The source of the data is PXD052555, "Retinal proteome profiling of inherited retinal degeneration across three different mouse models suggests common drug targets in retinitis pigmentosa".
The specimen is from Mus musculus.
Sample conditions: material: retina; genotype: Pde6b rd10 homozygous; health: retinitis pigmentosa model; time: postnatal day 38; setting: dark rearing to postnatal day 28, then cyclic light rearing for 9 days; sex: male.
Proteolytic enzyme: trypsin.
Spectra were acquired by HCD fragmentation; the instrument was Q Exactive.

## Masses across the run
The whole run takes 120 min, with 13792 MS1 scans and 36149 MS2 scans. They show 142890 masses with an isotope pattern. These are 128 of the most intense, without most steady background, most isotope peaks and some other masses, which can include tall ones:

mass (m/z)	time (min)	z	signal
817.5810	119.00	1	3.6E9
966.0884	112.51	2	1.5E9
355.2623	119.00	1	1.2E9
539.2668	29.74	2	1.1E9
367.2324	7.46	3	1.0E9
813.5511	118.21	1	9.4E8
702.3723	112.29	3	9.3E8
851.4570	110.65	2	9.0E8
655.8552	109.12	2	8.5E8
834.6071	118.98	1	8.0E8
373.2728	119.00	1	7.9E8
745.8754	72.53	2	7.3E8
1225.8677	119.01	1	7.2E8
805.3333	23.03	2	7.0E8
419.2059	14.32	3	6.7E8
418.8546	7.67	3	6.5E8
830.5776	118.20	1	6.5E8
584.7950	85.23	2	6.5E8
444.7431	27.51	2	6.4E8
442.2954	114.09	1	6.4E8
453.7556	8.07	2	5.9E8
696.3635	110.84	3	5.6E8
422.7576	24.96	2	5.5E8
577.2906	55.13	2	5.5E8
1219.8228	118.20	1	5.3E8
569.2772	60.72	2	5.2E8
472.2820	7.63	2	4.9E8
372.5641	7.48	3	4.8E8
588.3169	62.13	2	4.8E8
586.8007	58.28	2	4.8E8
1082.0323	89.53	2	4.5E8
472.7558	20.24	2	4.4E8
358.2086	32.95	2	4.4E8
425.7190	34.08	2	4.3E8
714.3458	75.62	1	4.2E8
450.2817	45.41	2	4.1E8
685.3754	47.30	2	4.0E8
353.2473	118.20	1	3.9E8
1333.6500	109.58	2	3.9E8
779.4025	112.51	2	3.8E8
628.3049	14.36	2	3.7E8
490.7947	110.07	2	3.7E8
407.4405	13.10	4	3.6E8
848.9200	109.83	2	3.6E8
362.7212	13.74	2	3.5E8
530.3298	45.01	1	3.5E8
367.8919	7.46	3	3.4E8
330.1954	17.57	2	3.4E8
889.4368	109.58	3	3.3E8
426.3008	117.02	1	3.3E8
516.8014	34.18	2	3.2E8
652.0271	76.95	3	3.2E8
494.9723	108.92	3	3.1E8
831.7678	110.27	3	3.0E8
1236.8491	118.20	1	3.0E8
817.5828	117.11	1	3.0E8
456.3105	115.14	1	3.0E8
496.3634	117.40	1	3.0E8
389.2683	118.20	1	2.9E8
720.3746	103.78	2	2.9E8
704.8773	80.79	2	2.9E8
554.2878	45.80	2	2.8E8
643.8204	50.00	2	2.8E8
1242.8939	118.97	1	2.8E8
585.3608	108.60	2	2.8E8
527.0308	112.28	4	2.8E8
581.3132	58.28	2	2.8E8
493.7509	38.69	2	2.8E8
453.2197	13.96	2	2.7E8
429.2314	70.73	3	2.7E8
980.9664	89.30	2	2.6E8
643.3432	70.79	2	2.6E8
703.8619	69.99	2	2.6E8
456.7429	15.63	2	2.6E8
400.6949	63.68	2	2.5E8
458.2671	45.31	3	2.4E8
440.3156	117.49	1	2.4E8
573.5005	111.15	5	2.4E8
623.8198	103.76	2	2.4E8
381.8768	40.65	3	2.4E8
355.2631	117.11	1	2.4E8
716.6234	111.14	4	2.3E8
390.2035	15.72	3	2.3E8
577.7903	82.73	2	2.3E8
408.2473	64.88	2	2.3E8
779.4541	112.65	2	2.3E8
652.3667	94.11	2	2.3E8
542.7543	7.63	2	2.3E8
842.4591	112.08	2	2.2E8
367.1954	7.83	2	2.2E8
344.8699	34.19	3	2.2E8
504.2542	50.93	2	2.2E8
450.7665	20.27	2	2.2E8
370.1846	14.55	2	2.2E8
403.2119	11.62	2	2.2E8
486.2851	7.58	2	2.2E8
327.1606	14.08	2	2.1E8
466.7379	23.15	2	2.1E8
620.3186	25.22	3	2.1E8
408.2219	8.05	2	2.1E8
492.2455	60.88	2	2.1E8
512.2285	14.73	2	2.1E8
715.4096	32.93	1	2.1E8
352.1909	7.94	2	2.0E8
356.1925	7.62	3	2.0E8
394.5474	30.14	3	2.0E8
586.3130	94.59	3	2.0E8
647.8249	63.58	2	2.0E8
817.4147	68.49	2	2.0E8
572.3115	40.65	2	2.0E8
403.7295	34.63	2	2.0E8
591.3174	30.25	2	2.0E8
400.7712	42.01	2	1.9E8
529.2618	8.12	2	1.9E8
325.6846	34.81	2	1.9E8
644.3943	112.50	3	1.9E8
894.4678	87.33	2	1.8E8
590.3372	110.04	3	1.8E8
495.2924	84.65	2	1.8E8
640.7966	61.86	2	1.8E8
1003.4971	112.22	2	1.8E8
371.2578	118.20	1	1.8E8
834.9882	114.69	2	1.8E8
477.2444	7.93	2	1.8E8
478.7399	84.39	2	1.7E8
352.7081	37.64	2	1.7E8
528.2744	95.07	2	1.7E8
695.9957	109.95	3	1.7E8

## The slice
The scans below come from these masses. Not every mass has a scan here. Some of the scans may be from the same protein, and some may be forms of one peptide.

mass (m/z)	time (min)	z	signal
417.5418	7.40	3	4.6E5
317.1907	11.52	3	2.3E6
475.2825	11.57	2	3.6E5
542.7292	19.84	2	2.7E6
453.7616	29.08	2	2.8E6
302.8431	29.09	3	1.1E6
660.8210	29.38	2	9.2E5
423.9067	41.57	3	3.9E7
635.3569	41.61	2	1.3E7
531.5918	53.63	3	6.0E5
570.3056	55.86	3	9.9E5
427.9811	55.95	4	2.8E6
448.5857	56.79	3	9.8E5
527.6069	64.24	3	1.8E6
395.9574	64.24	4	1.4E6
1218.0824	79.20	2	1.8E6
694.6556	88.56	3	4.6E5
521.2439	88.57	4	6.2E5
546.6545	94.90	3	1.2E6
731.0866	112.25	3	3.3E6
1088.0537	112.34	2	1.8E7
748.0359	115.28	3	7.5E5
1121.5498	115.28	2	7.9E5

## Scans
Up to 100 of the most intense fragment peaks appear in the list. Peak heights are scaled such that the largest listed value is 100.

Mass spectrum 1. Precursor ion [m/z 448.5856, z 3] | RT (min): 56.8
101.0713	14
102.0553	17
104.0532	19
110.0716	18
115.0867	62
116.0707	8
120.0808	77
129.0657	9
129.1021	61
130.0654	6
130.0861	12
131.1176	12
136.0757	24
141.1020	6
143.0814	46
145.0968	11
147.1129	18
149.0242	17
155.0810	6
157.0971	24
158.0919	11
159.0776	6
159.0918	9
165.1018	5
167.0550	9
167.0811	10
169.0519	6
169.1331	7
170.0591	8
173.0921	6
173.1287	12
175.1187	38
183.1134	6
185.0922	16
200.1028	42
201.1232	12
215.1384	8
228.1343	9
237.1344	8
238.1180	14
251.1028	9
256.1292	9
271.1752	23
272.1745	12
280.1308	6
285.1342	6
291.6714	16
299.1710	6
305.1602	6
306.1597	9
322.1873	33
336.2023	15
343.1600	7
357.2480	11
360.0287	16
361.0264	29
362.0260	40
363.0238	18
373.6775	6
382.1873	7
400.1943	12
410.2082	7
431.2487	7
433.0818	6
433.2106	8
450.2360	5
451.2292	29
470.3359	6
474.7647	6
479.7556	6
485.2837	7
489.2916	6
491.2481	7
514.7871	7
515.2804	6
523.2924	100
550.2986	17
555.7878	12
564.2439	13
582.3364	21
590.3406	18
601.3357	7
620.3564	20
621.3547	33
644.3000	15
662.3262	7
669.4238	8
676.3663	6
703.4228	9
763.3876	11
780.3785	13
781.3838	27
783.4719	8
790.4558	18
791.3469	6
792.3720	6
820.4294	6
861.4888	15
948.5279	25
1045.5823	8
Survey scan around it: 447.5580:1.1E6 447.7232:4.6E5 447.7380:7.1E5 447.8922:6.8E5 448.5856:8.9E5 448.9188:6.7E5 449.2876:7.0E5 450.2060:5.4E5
Possible identities:
#1 AAGVPSASITWRK 99%
Protein: Basement membrane-specific heparan sulfate proteoglycan core protein (Hspg2, Q05793)
Fragment matches:
115.0867	a2
129.1021	y1-18
130.0861	y1-17
143.0814	b2
147.1129	y1
159.0918	imm W
200.1028	b3
228.1343	internal AGV
238.1180	internal PSA-18
256.1292	internal PSA
271.1752	a4
299.1710	b4
343.1600	internal PSAS
431.2487	y7^2+
474.7647	y8^2+
489.2916	y3
523.2924	y9^2+
590.3406	y4
601.3357	y11^2+
703.4228	y5
790.4558	y6
861.4888	y7
948.5279	y8
1045.5823	y9

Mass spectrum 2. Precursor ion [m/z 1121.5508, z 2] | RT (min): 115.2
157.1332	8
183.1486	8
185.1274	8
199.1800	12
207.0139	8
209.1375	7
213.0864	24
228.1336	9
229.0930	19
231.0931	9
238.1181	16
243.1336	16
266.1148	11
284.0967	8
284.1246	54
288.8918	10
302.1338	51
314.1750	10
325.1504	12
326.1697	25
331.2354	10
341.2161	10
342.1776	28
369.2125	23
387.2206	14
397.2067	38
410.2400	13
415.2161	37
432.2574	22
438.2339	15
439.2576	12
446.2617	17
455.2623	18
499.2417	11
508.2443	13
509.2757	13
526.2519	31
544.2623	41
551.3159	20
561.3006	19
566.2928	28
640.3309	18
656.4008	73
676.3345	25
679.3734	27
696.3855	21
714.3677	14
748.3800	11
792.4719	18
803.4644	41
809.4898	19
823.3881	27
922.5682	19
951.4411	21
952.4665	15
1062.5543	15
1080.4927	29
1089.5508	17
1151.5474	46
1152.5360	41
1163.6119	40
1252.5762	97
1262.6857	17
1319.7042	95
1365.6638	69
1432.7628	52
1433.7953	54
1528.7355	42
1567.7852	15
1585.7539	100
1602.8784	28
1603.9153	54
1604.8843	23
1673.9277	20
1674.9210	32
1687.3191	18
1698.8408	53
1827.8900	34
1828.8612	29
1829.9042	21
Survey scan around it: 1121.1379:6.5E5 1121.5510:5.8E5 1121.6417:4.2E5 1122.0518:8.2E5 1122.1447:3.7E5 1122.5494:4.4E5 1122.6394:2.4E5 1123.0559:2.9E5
Possible identities:
#1 ETAIELGYLTAEQFDEWVK 99%
Protein: Fumarate hydratase, mitochondrial (Fh, P97807)
Fragment matches:
157.1332	internal AI-28
185.1274	internal AI
213.0864	b2-18
231.0931	b2
243.1336	internal IE
284.1246	b3-18
302.1338	b3
387.2206	a4
397.2067	b4-18
415.2161	b4
432.2574	y3
526.2519	b5-18
544.2623	b5
561.3006	y4
676.3345	y5
714.3677	b7
823.3881	y6
951.4411	y7
1080.4927	y8
1151.5474	y9
1252.5762	y10
1365.6638	y11
1528.7355	y12
1585.7539	y13
1698.8408	y14
1827.8900	y15

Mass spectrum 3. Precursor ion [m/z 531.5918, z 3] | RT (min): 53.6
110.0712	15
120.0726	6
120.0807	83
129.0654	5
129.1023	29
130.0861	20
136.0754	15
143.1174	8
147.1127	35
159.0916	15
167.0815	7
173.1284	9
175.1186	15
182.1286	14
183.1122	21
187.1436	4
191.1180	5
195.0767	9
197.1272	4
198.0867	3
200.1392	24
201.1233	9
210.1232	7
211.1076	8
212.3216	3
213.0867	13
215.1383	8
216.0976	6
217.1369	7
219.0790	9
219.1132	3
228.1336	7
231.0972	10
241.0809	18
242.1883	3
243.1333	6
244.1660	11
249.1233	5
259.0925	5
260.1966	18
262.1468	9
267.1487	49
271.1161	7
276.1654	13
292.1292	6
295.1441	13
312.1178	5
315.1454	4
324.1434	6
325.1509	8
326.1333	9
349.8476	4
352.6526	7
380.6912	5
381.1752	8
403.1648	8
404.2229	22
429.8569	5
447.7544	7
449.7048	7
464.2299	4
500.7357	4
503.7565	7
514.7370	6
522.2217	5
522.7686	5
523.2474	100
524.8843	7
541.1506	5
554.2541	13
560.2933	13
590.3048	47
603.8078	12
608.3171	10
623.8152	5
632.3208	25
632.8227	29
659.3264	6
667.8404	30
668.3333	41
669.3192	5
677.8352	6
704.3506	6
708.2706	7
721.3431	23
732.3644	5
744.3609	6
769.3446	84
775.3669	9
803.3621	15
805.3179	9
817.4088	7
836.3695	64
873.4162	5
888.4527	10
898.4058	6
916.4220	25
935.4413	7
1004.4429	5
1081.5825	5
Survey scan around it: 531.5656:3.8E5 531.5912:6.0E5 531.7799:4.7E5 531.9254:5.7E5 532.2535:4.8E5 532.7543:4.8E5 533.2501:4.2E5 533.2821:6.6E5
Possible identities:
#1 EEAGSLRNEESMLK 99%
Protein: G protein-regulated inducer of neurite outgrowth 1 (Gprin1, Q3UNH4)
Fragment matches:
129.1023	y1-18
130.0861	y1-17
147.1127	y1
231.0972	a2
241.0809	b2-18
242.1883	y2-18
259.0925	b2
260.1966	y2
312.1178	b3-18
503.7565	y8^2+
560.2933	y9^2+
603.8078	y10^2+
632.3208	y11^2+
632.8227	y11^2+ 13C
659.3264	y12-17^2+
667.8404	y12^2+
732.3644	y13^2+

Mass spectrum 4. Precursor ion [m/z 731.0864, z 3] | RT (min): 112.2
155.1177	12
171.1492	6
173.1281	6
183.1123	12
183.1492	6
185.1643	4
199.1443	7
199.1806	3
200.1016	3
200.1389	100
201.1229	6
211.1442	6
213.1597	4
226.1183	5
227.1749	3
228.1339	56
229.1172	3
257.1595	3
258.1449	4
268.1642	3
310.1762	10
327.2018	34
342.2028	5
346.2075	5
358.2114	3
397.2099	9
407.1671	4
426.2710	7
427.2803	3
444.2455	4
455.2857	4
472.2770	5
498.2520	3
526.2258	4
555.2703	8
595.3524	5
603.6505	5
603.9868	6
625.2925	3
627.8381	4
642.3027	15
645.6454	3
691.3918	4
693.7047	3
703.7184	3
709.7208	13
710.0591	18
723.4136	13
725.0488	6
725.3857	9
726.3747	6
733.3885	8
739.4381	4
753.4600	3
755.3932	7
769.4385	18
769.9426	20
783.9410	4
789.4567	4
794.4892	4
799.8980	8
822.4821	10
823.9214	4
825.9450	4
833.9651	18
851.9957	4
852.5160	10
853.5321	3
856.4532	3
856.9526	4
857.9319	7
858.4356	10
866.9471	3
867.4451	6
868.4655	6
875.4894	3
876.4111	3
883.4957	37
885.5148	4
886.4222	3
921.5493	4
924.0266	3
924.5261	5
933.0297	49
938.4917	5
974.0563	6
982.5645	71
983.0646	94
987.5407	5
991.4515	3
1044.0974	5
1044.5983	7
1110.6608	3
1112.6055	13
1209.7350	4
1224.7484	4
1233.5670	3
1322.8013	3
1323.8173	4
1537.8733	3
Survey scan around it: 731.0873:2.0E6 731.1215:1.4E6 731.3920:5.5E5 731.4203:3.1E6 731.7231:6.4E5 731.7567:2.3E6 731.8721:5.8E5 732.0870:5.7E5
Possible identities:
#1 NIVVVEGVRIPFLLSGTSYK 99%
Protein: Trifunctional enzyme subunit beta, mitochondrial (Hadhb, Q99JY0)
Fragment matches:
171.1492	internal VV-28
173.1281	internal LS-28
183.1123	internal LS-18
183.1492	internal IP-28
185.1643	internal IV-28
199.1443	internal VV
199.1806	internal LL-28
200.1389	a2
201.1229	internal LS
211.1442	internal IP
213.1597	internal IV
227.1749	internal LL
228.1339	b2
229.1172	internal VE
258.1449	internal LSG
310.1762	y2
327.2018	b3
358.2114	internal IPF
397.2099	y3
426.2710	b4
498.2520	y4
555.2703	y5
625.2925	y6-17
642.3027	y6
691.3918	y12^2+
755.3932	y7
769.4385	y14^2+
769.9426	y14^2+ 13C
833.9651	y15^2+
868.4655	y8
883.4957	y16^2+
924.0266	y17-18^2+
924.5261	y17-17^2+
933.0297	y17^2+
974.0563	y18-17^2+
982.5645	y18^2+
983.0646	y18^2+ 13C
1112.6055	y10
1537.8733	y14

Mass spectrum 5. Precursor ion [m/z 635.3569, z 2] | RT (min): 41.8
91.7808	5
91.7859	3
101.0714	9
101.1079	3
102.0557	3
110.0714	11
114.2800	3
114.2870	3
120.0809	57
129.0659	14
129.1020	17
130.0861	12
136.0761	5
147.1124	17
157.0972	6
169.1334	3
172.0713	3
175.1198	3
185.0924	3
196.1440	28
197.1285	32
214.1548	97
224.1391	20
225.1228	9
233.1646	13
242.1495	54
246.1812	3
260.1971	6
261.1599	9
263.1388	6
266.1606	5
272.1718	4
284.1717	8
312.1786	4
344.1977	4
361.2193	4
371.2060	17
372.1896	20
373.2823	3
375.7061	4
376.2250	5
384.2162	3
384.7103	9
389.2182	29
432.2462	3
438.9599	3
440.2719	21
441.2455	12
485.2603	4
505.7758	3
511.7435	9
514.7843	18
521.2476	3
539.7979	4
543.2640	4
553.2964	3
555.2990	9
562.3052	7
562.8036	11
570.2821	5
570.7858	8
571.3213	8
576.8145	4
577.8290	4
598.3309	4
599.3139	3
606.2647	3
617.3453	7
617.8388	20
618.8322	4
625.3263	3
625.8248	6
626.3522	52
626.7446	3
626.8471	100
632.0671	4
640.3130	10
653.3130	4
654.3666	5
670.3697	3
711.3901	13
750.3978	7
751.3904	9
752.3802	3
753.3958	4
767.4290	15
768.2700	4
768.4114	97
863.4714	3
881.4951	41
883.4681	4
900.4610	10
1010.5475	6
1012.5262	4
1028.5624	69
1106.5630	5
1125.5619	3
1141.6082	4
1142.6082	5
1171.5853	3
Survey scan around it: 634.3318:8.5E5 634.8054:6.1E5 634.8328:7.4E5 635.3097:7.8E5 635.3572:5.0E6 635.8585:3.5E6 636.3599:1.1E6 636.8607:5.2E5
Possible identities:
#1 QIFLGGVDRHK 99%
Protein: ADP/ATP translocase 1 (Slc25a4, P48962)
Fragment matches:
101.0714	a1
101.1079	imm K
110.0714	imm H
120.0809	imm F
129.1020	y1-18
130.0861	y1-17
147.1124	y1
157.0972	internal GV
214.1548	a2
224.1391	b2-18
225.1228	b2-17
233.1646	internal IF-28
242.1495	b2
261.1599	internal IF
266.1606	y2-18
284.1717	y2
361.2193	a3
371.2060	b3-18
372.1896	b3-17
375.7061	y7-18^2+
384.7103	y7^2+
389.2182	b3
432.2462	y8-18^2+
440.2719	y3
485.2603	b9-17^2+
505.7758	y9-18^2+
514.7843	y9^2+
553.2964	b10-18^2+
555.2990	y4
562.3052	b10^2+
571.3213	y10^2+
598.3309	b6-18
599.3139	b6-17
626.3522	parent-18^2+
626.8471	parent-17^2+
654.3666	y5
711.3901	y6
750.3978	y7-18
751.3904	y7-17
768.4114	y7
881.4951	y8
1010.5475	y9-18
1028.5624	y9
1106.5630	b10-17

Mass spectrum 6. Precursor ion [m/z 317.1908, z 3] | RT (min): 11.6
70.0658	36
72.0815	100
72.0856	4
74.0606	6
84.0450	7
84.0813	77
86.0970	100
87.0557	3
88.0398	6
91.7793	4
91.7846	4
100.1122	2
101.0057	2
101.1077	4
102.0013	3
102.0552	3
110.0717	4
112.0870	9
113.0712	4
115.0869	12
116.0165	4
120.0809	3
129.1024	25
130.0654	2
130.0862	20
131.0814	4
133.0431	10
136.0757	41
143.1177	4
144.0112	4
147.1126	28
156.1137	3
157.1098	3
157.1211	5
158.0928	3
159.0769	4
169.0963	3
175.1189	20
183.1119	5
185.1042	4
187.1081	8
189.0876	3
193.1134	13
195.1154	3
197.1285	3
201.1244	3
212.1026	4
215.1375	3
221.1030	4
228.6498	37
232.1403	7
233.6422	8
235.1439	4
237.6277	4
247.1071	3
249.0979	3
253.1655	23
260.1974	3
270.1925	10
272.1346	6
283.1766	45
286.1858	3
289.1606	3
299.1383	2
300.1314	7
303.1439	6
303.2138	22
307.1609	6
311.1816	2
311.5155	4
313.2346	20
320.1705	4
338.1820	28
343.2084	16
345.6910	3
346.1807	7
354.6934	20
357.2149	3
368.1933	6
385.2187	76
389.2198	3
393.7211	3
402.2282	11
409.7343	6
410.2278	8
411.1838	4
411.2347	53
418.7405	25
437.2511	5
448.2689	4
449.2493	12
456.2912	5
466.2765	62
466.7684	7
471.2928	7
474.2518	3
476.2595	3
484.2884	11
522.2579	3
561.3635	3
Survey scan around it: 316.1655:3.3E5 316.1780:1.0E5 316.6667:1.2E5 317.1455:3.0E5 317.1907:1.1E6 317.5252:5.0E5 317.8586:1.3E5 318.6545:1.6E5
Possible identities:
#1 LRDVYRK 99%
Protein: ATP-dependent 6-phosphofructokinase, liver type (Pfkl, P12382)
Fragment matches:
72.0815	imm V
74.0606	y1^2+
84.0813	imm K-17
86.0970	imm L/I
88.0398	imm D
101.1077	imm K
112.0870	imm R-17
129.1024	y1-18
130.0862	y1-17
136.0757	imm Y
147.1126	y1
193.1134	b3^2+
233.6422	y3^2+
253.1655	b2-17
270.1925	b2
272.1346	internal RD
283.1766	y4^2+
286.1858	y2-17
303.2138	y2
311.5155	parent-17^3+
320.1705	internal YR
368.1933	b3-17
385.2187	b3
393.7211	b6-17^2+
402.2282	b6^2+
409.7343	y6-18^2+
410.2278	y6-17^2+
418.7405	y6^2+
448.2689	y3-18
449.2493	y3-17
456.2912	a4
466.2765	y3
484.2884	b4

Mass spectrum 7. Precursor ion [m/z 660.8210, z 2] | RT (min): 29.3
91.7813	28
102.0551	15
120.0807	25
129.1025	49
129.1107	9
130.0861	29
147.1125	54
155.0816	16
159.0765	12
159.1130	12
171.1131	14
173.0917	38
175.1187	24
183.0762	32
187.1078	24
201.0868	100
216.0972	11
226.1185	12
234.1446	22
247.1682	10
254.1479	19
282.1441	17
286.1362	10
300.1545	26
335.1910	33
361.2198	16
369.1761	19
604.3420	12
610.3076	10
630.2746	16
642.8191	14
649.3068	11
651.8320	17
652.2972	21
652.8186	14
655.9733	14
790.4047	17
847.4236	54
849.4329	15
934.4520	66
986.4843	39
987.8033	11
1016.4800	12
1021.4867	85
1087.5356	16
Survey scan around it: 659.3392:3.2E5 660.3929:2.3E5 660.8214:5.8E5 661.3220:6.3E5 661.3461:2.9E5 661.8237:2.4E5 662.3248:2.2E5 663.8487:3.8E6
Possible identities:
#1 EAVSSGEGGSVSVR 99%
Protein: G protein-regulated inducer of neurite outgrowth 1 (Gprin1, Q3UNH4)
Fragment matches:
102.0551	a1
159.1130	internal VS-28
171.1131	internal AV
173.0917	a2
175.1187	y1
183.0762	b2-18
187.1078	internal VS
201.0868	b2
282.1441	b3-18
300.1545	b3
361.2198	y3
369.1761	b4-18
604.3420	y6
790.4047	y8
847.4236	y9
934.4520	y10
1021.4867	y11

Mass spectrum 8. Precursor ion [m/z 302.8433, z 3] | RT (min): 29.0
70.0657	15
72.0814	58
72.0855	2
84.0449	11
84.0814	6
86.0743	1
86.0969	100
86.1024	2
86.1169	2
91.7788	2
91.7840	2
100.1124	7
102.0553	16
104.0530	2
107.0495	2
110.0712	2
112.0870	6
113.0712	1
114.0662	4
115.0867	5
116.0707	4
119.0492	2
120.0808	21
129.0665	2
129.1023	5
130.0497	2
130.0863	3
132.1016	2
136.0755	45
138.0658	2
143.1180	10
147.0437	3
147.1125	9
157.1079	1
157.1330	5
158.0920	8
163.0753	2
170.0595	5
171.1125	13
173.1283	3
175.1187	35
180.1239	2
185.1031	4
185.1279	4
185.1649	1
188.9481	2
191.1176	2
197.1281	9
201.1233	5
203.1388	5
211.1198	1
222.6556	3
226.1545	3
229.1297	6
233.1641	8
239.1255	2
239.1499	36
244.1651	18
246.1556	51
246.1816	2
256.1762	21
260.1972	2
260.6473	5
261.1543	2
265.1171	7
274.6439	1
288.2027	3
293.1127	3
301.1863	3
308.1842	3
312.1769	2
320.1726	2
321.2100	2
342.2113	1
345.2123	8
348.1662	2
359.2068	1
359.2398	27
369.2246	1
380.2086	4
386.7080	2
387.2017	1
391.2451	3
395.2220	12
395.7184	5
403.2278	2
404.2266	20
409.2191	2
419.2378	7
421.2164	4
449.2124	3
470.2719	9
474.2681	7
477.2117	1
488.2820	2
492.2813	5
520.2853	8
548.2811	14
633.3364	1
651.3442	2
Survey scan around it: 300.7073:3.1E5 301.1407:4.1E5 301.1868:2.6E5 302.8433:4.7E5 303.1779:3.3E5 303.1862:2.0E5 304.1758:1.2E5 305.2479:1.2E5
Possible identities:
#1 VRYELAR 99%
Protein: Basement membrane-specific heparan sulfate proteoglycan core protein (Hspg2, Q05793)
Fragment matches:
72.0814	imm V
84.0449	imm E-18
86.0969	imm L/I
102.0553	imm E
112.0870	imm R-17
120.0808	b2-17^2+
136.0755	imm Y
157.1079	y1-18
157.1330	internal LA-28
158.0920	y1-17
175.1187	y1
180.1239	y3^2+
185.1279	internal LA
229.1297	y2-17
239.1499	b2-17
246.1556	y2
256.1762	b2
265.1171	internal YE-28
274.6439	b4^2+
293.1127	internal YE
320.1726	internal RY
342.2113	y3-17
359.2398	y3
391.2451	a3
395.2220	y6-18^2+
404.2266	y6^2+
419.2378	b3
449.2124	internal RYE
470.2719	y4-18
488.2820	y4
520.2853	a4
548.2811	b4
633.3364	y5-18
651.3442	y5

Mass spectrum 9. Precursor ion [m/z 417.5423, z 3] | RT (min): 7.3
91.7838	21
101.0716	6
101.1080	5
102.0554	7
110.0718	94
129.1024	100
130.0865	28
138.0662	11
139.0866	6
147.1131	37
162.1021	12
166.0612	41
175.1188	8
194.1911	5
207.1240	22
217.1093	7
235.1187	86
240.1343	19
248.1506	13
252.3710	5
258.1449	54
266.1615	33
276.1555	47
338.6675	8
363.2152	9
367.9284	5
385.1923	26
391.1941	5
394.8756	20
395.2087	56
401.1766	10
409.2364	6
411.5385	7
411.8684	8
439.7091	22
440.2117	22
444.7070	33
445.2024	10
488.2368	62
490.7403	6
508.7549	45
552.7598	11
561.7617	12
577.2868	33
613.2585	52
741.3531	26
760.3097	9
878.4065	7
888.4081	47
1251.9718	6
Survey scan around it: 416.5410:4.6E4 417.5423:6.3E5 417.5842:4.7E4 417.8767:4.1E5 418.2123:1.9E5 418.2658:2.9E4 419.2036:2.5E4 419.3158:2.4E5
Possible identities:
#1 PHKPDREDEK 99%
Protein: Protein phosphatase 1E (Ppm1e, Q80TL0)
Fragment matches:
101.1080	imm K
102.0554	imm E
110.0718	imm H
129.1024	y1-18
130.0865	y1-17
147.1131	y1
207.1240	a2
217.1093	b2-18
235.1187	b2
258.1449	y2-18
266.1615	internal HK
276.1555	y2
338.6675	y5^2+
363.2152	b3
385.1923	y9^3+
401.1766	internal DRE
411.5385	parent-18^3+
411.8684	parent-17^3+
444.7070	y7^2+
488.2368	b8^2+
508.7549	y8^2+
552.7598	b9^2+
577.2868	y9^2+
613.2585	internal PDRED
888.4081	y7

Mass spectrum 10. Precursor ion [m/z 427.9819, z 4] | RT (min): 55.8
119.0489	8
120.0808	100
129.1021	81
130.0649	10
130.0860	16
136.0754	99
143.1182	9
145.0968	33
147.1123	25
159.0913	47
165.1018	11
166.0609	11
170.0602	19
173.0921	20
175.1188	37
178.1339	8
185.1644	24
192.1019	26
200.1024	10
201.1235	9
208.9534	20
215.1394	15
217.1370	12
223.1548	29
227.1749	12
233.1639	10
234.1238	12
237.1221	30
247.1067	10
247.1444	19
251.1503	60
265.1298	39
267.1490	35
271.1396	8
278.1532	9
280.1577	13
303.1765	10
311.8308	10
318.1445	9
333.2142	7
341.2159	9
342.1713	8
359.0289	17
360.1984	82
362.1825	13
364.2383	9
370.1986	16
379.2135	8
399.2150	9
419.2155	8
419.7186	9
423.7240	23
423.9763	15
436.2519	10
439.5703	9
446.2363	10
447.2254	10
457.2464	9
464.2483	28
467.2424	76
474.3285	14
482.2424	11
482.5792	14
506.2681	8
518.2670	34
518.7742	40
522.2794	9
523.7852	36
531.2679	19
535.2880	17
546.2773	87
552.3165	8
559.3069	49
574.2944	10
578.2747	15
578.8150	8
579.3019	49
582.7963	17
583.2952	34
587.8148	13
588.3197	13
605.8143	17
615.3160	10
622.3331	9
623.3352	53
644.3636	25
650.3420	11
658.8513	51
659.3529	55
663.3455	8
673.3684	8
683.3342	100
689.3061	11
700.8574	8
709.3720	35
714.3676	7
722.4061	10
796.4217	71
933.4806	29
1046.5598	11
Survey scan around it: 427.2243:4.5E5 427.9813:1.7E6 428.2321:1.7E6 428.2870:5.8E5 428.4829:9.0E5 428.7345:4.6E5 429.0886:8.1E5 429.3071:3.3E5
Possible identities:
#1 KYTAAQLHLHWGQR 99%
Protein: Carbonic anhydrase 14 (Ca14, Q9WVT6)
Fragment matches:
136.0754	imm Y
145.0968	internal TA-28
159.0913	imm W
173.0921	internal TA
175.1188	y1
200.1024	internal AQ
223.1548	internal LH-28
251.1503	internal LH
265.1298	y4-17^2+
271.1396	internal AAQ
303.1765	y2
311.8308	y7^3+
342.1713	y5^2+
360.1984	y3
423.7240	parent-17^4+
423.9763	parent-17^4+ 13C
436.2519	a4
439.5703	y11^3+
446.2363	b4-18
447.2254	b4-17
457.2464	b8^2+
464.2483	b4
467.2424	y7^2+
523.7852	y8^2+
535.2880	b5
546.2773	y4
579.3019	y9-17^2+
587.8148	y9^2+
588.3197	y9^2+ 13C
623.3352	y10^2+
650.3420	y11-17^2+
658.8513	y11^2+
659.3529	y11^2+ 13C
663.3455	b6
683.3342	y5
700.8574	y12-17^2+
709.3720	y12^2+
796.4217	y6
933.4806	y7
1046.5598	y8

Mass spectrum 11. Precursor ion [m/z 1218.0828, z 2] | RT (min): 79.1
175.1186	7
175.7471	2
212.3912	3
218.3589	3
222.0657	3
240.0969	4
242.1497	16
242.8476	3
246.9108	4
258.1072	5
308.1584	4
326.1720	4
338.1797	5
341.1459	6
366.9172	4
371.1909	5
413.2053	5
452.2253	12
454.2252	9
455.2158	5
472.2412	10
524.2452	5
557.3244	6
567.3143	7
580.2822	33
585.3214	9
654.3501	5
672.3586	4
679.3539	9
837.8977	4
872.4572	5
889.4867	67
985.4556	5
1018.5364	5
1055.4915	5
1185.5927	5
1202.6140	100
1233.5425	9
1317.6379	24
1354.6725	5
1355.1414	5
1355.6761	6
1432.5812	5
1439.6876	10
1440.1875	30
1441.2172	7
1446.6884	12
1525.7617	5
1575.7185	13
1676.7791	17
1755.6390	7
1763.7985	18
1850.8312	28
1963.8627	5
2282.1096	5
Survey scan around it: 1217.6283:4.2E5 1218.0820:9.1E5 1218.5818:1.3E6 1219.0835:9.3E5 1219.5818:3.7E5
Possible identities:
#1 LQETLSSTEEDPSEPLVQNYR 99%
Protein: Carbonic anhydrase 14 (Ca14, Q9WVT6)
Fragment matches:
175.1186	y1
240.0969	internal QE-18
242.1497	b2
258.1072	internal QE
338.1797	y2
371.1909	b3
452.2253	y3
454.2252	b4-18
455.2158	b4-17
472.2412	b4
557.3244	a5
567.3143	b5-18
580.2822	y4
585.3214	b5
654.3501	b6-18
672.3586	b6
679.3539	y5
872.4572	y7-17
889.4867	y7
1018.5364	y8
1185.5927	y10-17
1202.6140	y10
1233.5425	b11
1317.6379	y11
1446.6884	y12
1575.7185	y13
1676.7791	y14
1763.7985	y15
1850.8312	y16

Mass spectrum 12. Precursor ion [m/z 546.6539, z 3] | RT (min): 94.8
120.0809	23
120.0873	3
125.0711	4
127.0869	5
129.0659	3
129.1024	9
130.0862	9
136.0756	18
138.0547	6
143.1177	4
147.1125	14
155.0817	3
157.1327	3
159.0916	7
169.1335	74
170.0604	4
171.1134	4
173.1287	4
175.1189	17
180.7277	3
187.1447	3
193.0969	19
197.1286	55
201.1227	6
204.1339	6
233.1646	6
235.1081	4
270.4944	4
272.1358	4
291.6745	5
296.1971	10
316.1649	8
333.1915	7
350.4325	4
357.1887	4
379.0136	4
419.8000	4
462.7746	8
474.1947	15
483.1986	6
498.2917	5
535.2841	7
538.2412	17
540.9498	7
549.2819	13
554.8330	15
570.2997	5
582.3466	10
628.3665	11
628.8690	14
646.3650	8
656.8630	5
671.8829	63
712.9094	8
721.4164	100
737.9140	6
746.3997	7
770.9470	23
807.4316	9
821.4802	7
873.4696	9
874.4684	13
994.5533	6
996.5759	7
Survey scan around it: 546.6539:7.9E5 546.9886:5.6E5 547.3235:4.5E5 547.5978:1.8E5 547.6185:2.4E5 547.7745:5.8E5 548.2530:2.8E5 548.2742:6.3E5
Possible identities:
#1 PVVSFIAGITAPPGRR 99%
Protein: Succinate--CoA ligase [ADP/GDP-forming] subunit alpha, mitochondrial (Suclg1, Q9WUM5)
Fragment matches:
120.0809	imm F
127.0869	internal PG-28
129.0659	internal AG
143.1177	internal GI-28
155.0817	internal PG
169.1335	a2
171.1134	internal GI
175.1189	y1
197.1286	b2
235.1081	internal SF
291.6745	y5^2+
296.1971	b3
462.7746	y9^2+
498.2917	y10^2+
554.8330	y11^2+
582.3466	y5
628.3665	y12^2+
628.8690	y12^2+ 13C
671.8829	y13^2+
712.9094	y14-17^2+
721.4164	y14^2+
770.9470	y15^2+

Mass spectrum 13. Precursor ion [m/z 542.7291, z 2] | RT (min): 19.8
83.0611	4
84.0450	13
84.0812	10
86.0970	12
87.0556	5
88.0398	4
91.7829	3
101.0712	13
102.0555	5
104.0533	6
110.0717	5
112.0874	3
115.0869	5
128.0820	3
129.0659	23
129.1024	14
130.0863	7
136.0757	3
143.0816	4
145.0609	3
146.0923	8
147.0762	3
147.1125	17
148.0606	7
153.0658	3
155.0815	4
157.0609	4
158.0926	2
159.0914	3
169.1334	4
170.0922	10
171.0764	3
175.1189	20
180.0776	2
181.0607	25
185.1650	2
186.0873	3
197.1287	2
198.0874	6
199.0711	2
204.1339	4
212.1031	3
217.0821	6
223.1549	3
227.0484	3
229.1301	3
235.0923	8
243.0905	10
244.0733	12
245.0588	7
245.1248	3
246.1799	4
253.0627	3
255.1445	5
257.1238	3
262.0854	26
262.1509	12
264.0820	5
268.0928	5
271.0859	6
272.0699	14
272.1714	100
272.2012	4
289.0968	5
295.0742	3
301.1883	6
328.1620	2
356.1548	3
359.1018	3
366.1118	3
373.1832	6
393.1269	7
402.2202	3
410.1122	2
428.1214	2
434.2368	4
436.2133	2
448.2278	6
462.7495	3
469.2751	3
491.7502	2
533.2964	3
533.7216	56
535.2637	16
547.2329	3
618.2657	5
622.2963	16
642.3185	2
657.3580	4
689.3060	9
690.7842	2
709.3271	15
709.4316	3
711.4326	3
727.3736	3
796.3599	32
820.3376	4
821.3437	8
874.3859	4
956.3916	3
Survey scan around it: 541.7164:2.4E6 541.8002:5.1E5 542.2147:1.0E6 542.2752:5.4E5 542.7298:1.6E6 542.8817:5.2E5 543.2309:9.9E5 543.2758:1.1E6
Possible identities:
#1 QC[+57.0215]SSSSWSR 99%
Protein: Basement membrane-specific heparan sulfate proteoglycan core protein (Hspg2, Q05793)
Fragment matches:
84.0450	imm Q-17
101.0712	a1
112.0874	imm R-17
158.0926	y1-17
159.0914	imm W
175.1189	y1
245.1248	y2-17
262.1509	y2
271.0859	b2-18
272.0699	b2-17
289.0968	b2
359.1018	b3-17
448.2278	y3
533.7216	parent-18^2+
535.2637	y4
622.2963	y5
709.3271	y6
796.3599	y7
956.3916	y8
Probably mixed in: NM[+15.9949]MAAC[+57.0215]DPR/2 at m/z 541.21, with b2 262.0854, y2 272.1714, b3 393.1269, y4 547.2329, y5 618.2657, y6 689.3060

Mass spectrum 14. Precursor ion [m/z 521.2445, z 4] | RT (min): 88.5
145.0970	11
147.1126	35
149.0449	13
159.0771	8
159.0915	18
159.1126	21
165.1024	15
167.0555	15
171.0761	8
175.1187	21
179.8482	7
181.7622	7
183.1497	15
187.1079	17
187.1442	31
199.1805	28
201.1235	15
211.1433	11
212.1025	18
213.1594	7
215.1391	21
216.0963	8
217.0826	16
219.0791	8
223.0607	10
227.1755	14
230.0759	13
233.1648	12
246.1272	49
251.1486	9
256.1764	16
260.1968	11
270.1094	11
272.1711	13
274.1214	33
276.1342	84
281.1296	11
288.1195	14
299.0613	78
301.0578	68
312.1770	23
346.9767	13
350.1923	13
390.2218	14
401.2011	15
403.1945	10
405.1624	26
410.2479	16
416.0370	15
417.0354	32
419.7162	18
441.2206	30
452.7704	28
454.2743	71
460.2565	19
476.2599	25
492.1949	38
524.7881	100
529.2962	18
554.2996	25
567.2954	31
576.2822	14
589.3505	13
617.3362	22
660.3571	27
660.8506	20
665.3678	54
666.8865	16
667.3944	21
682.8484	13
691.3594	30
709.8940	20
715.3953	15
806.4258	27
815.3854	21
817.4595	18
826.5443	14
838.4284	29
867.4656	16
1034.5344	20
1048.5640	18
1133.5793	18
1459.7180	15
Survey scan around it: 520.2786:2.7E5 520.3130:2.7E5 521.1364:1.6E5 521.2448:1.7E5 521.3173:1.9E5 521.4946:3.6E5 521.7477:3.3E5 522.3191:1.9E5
Possible identities:
#1 C[+57.0215]LMSPENSDPLFHLEHR 99%
Protein: Guanylate cyclase soluble subunit beta-1 (Gucy1b1, O54865)
Fragment matches:
175.1187	y1
246.1272	a2
274.1214	b2
312.1770	y2
350.1923	y8^3+
405.1624	b3
419.7162	y6^2+
441.2206	y3
476.2599	y7^2+
492.1949	b4
524.7881	y8^2+
554.2996	y4
682.8484	y11^2+
691.3594	y5
838.4284	y6
1048.5640	y8

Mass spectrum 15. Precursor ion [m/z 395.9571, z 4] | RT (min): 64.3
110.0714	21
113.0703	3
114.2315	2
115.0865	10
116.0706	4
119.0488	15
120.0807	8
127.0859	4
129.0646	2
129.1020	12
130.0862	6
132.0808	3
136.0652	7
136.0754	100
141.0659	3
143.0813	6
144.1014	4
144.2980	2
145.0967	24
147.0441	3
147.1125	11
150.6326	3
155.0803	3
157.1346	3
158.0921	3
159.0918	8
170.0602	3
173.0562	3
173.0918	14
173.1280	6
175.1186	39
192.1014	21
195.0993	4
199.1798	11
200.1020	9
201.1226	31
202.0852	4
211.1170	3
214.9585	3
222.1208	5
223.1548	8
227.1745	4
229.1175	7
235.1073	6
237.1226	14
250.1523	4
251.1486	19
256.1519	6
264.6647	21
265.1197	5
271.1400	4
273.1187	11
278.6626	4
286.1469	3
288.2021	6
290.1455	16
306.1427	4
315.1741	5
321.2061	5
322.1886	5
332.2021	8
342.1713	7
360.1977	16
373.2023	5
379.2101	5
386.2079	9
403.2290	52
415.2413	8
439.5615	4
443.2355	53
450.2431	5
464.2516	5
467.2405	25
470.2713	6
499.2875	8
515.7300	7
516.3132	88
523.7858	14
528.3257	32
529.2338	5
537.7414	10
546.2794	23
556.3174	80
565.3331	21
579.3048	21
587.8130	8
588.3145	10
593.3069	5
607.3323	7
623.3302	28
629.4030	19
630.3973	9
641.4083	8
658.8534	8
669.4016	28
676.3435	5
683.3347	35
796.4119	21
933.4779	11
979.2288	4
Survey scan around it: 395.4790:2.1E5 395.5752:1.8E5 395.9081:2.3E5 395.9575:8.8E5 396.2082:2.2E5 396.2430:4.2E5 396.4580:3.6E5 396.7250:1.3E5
Against scan 10, the neutral mass is about 128.10 Da lighter. Recurring here: scan 10's y5^2+, y6, y7, y7^2+, y8^2+, y9^2+, y10^2+ and y11^2+.
Possible identities:
#1 YTAAQLHLHWGQR 99%
Protein: Carbonic anhydrase 14 (Ca14, Q9WVT6)
Fragment matches:
110.0714	imm H
136.0754	imm Y
158.0921	y1-17
159.0918	imm W
175.1186	y1
237.1226	a2
265.1197	b2
271.1400	internal AAQ
286.1469	y2-17
342.1713	y5^2+
360.1977	y3
379.2101	internal QLH
450.2431	internal AQLH
467.2405	y7^2+
523.7858	y8^2+
546.2794	y4
579.3048	y9-17^2+
587.8130	y9^2+
588.3145	y9^2+ 13C
623.3302	y10^2+
658.8534	y11^2+
683.3347	y5
796.4119	y6
933.4779	y7
Probably mixed in: ARSQLLILDR/3 at m/z 395.57, with y2 290.1455, b3 315.1741, y3 403.2290, b4 443.2355, y4 516.3132, b5 556.3174, b6 669.4016

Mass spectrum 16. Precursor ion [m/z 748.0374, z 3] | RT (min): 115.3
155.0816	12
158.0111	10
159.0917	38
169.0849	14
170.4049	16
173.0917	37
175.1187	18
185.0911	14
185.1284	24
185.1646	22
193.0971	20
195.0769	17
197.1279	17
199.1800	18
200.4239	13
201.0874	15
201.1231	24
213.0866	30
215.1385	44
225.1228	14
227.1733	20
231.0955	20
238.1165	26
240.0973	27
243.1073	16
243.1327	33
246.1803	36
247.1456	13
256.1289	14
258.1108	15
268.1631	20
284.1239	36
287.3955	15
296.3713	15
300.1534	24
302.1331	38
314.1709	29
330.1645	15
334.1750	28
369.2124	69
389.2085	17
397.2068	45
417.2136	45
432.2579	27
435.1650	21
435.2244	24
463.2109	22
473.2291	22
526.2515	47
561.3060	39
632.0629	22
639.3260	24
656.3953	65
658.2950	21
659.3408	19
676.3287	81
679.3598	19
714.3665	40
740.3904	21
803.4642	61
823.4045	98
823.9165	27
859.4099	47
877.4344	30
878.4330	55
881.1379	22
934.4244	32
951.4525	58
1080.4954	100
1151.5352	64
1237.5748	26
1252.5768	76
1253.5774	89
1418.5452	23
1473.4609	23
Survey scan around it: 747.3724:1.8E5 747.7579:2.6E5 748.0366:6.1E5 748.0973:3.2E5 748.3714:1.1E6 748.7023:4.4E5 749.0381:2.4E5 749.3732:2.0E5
Same neutral mass as scan 2, in a different charge state and at about the same time. The peaks in common include scan 2's y3, y4, y5, y6, y7, y8, y9 and y10.
Possible identities:
#1 ETAIELGYLTAEQFDEWVK 99%
Protein: Fumarate hydratase, mitochondrial (Fh, P97807)
Fragment matches:
155.0816	internal TA-18
159.0917	imm W
173.0917	internal TA
185.1284	internal AI
197.1279	internal LT-18
201.0874	internal AE
213.0866	b2-18
215.1385	internal LT
225.1228	internal IE-18
231.0955	b2
243.1327	internal IE
246.1803	y2
284.1239	b3-18
300.1534	internal ELG
302.1331	b3
314.1709	internal AIE
334.1750	internal LGY
397.2068	b4-18
432.2579	y3
435.2244	internal GYLT
526.2515	b5-18
561.3060	y4
639.3260	b6-18
676.3287	y5
714.3665	b7
823.4045	y6
859.4099	b8-18
877.4344	b8
934.4244	y7-17
951.4525	y7
1080.4954	y8
1151.5352	y9
1252.5768	y10
1253.5774	y10 13C

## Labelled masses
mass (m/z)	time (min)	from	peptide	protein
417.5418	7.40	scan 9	PHKPDREDEK	Ppm1e
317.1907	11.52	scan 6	LRDVYRK	Pfkl
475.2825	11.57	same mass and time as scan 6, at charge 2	LRDVYRK	Pfkl
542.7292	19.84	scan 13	QC[+57.0215]SSSSWSR	Hspg2
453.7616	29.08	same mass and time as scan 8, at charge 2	VRYELAR	Hspg2
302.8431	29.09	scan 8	VRYELAR	Hspg2
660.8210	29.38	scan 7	EAVSSGEGGSVSVR	Gprin1
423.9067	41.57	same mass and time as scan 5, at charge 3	QIFLGGVDRHK	Slc25a4
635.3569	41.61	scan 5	QIFLGGVDRHK	Slc25a4
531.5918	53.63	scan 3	EEAGSLRNEESMLK	Gprin1
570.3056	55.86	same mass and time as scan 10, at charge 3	KYTAAQLHLHWGQR	Ca14
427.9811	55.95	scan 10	KYTAAQLHLHWGQR	Ca14
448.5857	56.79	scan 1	AAGVPSASITWRK	Hspg2
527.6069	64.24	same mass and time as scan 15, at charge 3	YTAAQLHLHWGQR	Ca14
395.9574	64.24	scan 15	YTAAQLHLHWGQR	Ca14
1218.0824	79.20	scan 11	LQETLSSTEEDPSEPLVQNYR	Ca14
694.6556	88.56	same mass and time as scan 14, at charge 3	C[+57.0215]LMSPENSDPLFHLEHR	Gucy1b1
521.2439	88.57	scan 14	C[+57.0215]LMSPENSDPLFHLEHR	Gucy1b1
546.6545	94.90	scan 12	PVVSFIAGITAPPGRR	Suclg1
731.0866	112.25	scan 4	NIVVVEGVRIPFLLSGTSYK	Hadhb
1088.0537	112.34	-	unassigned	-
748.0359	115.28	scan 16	ETAIELGYLTAEQFDEWVK	Fh
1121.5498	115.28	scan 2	ETAIELGYLTAEQFDEWVK	Fh

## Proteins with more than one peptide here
- Scans 1, 8 and 13: 3 peptides of Basement membrane-specific heparan sulfate proteoglycan core protein (Hspg2, Q05793). These scans cover residues 618-624, 932-940 and 1978-1990 of its 3707 residues.
- Scans 3 and 7: 2 peptides of G protein-regulated inducer of neurite outgrowth 1 (Gprin1, Q3UNH4). These scans cover residues 122-135 and 312-325 of its 932 residues.
- Scans 10, 11 and 15: 3 peptides of Carbonic anhydrase 14 (Ca14, Q9WVT6). These scans cover residues 102-115 and 244-264 of its 337 residues.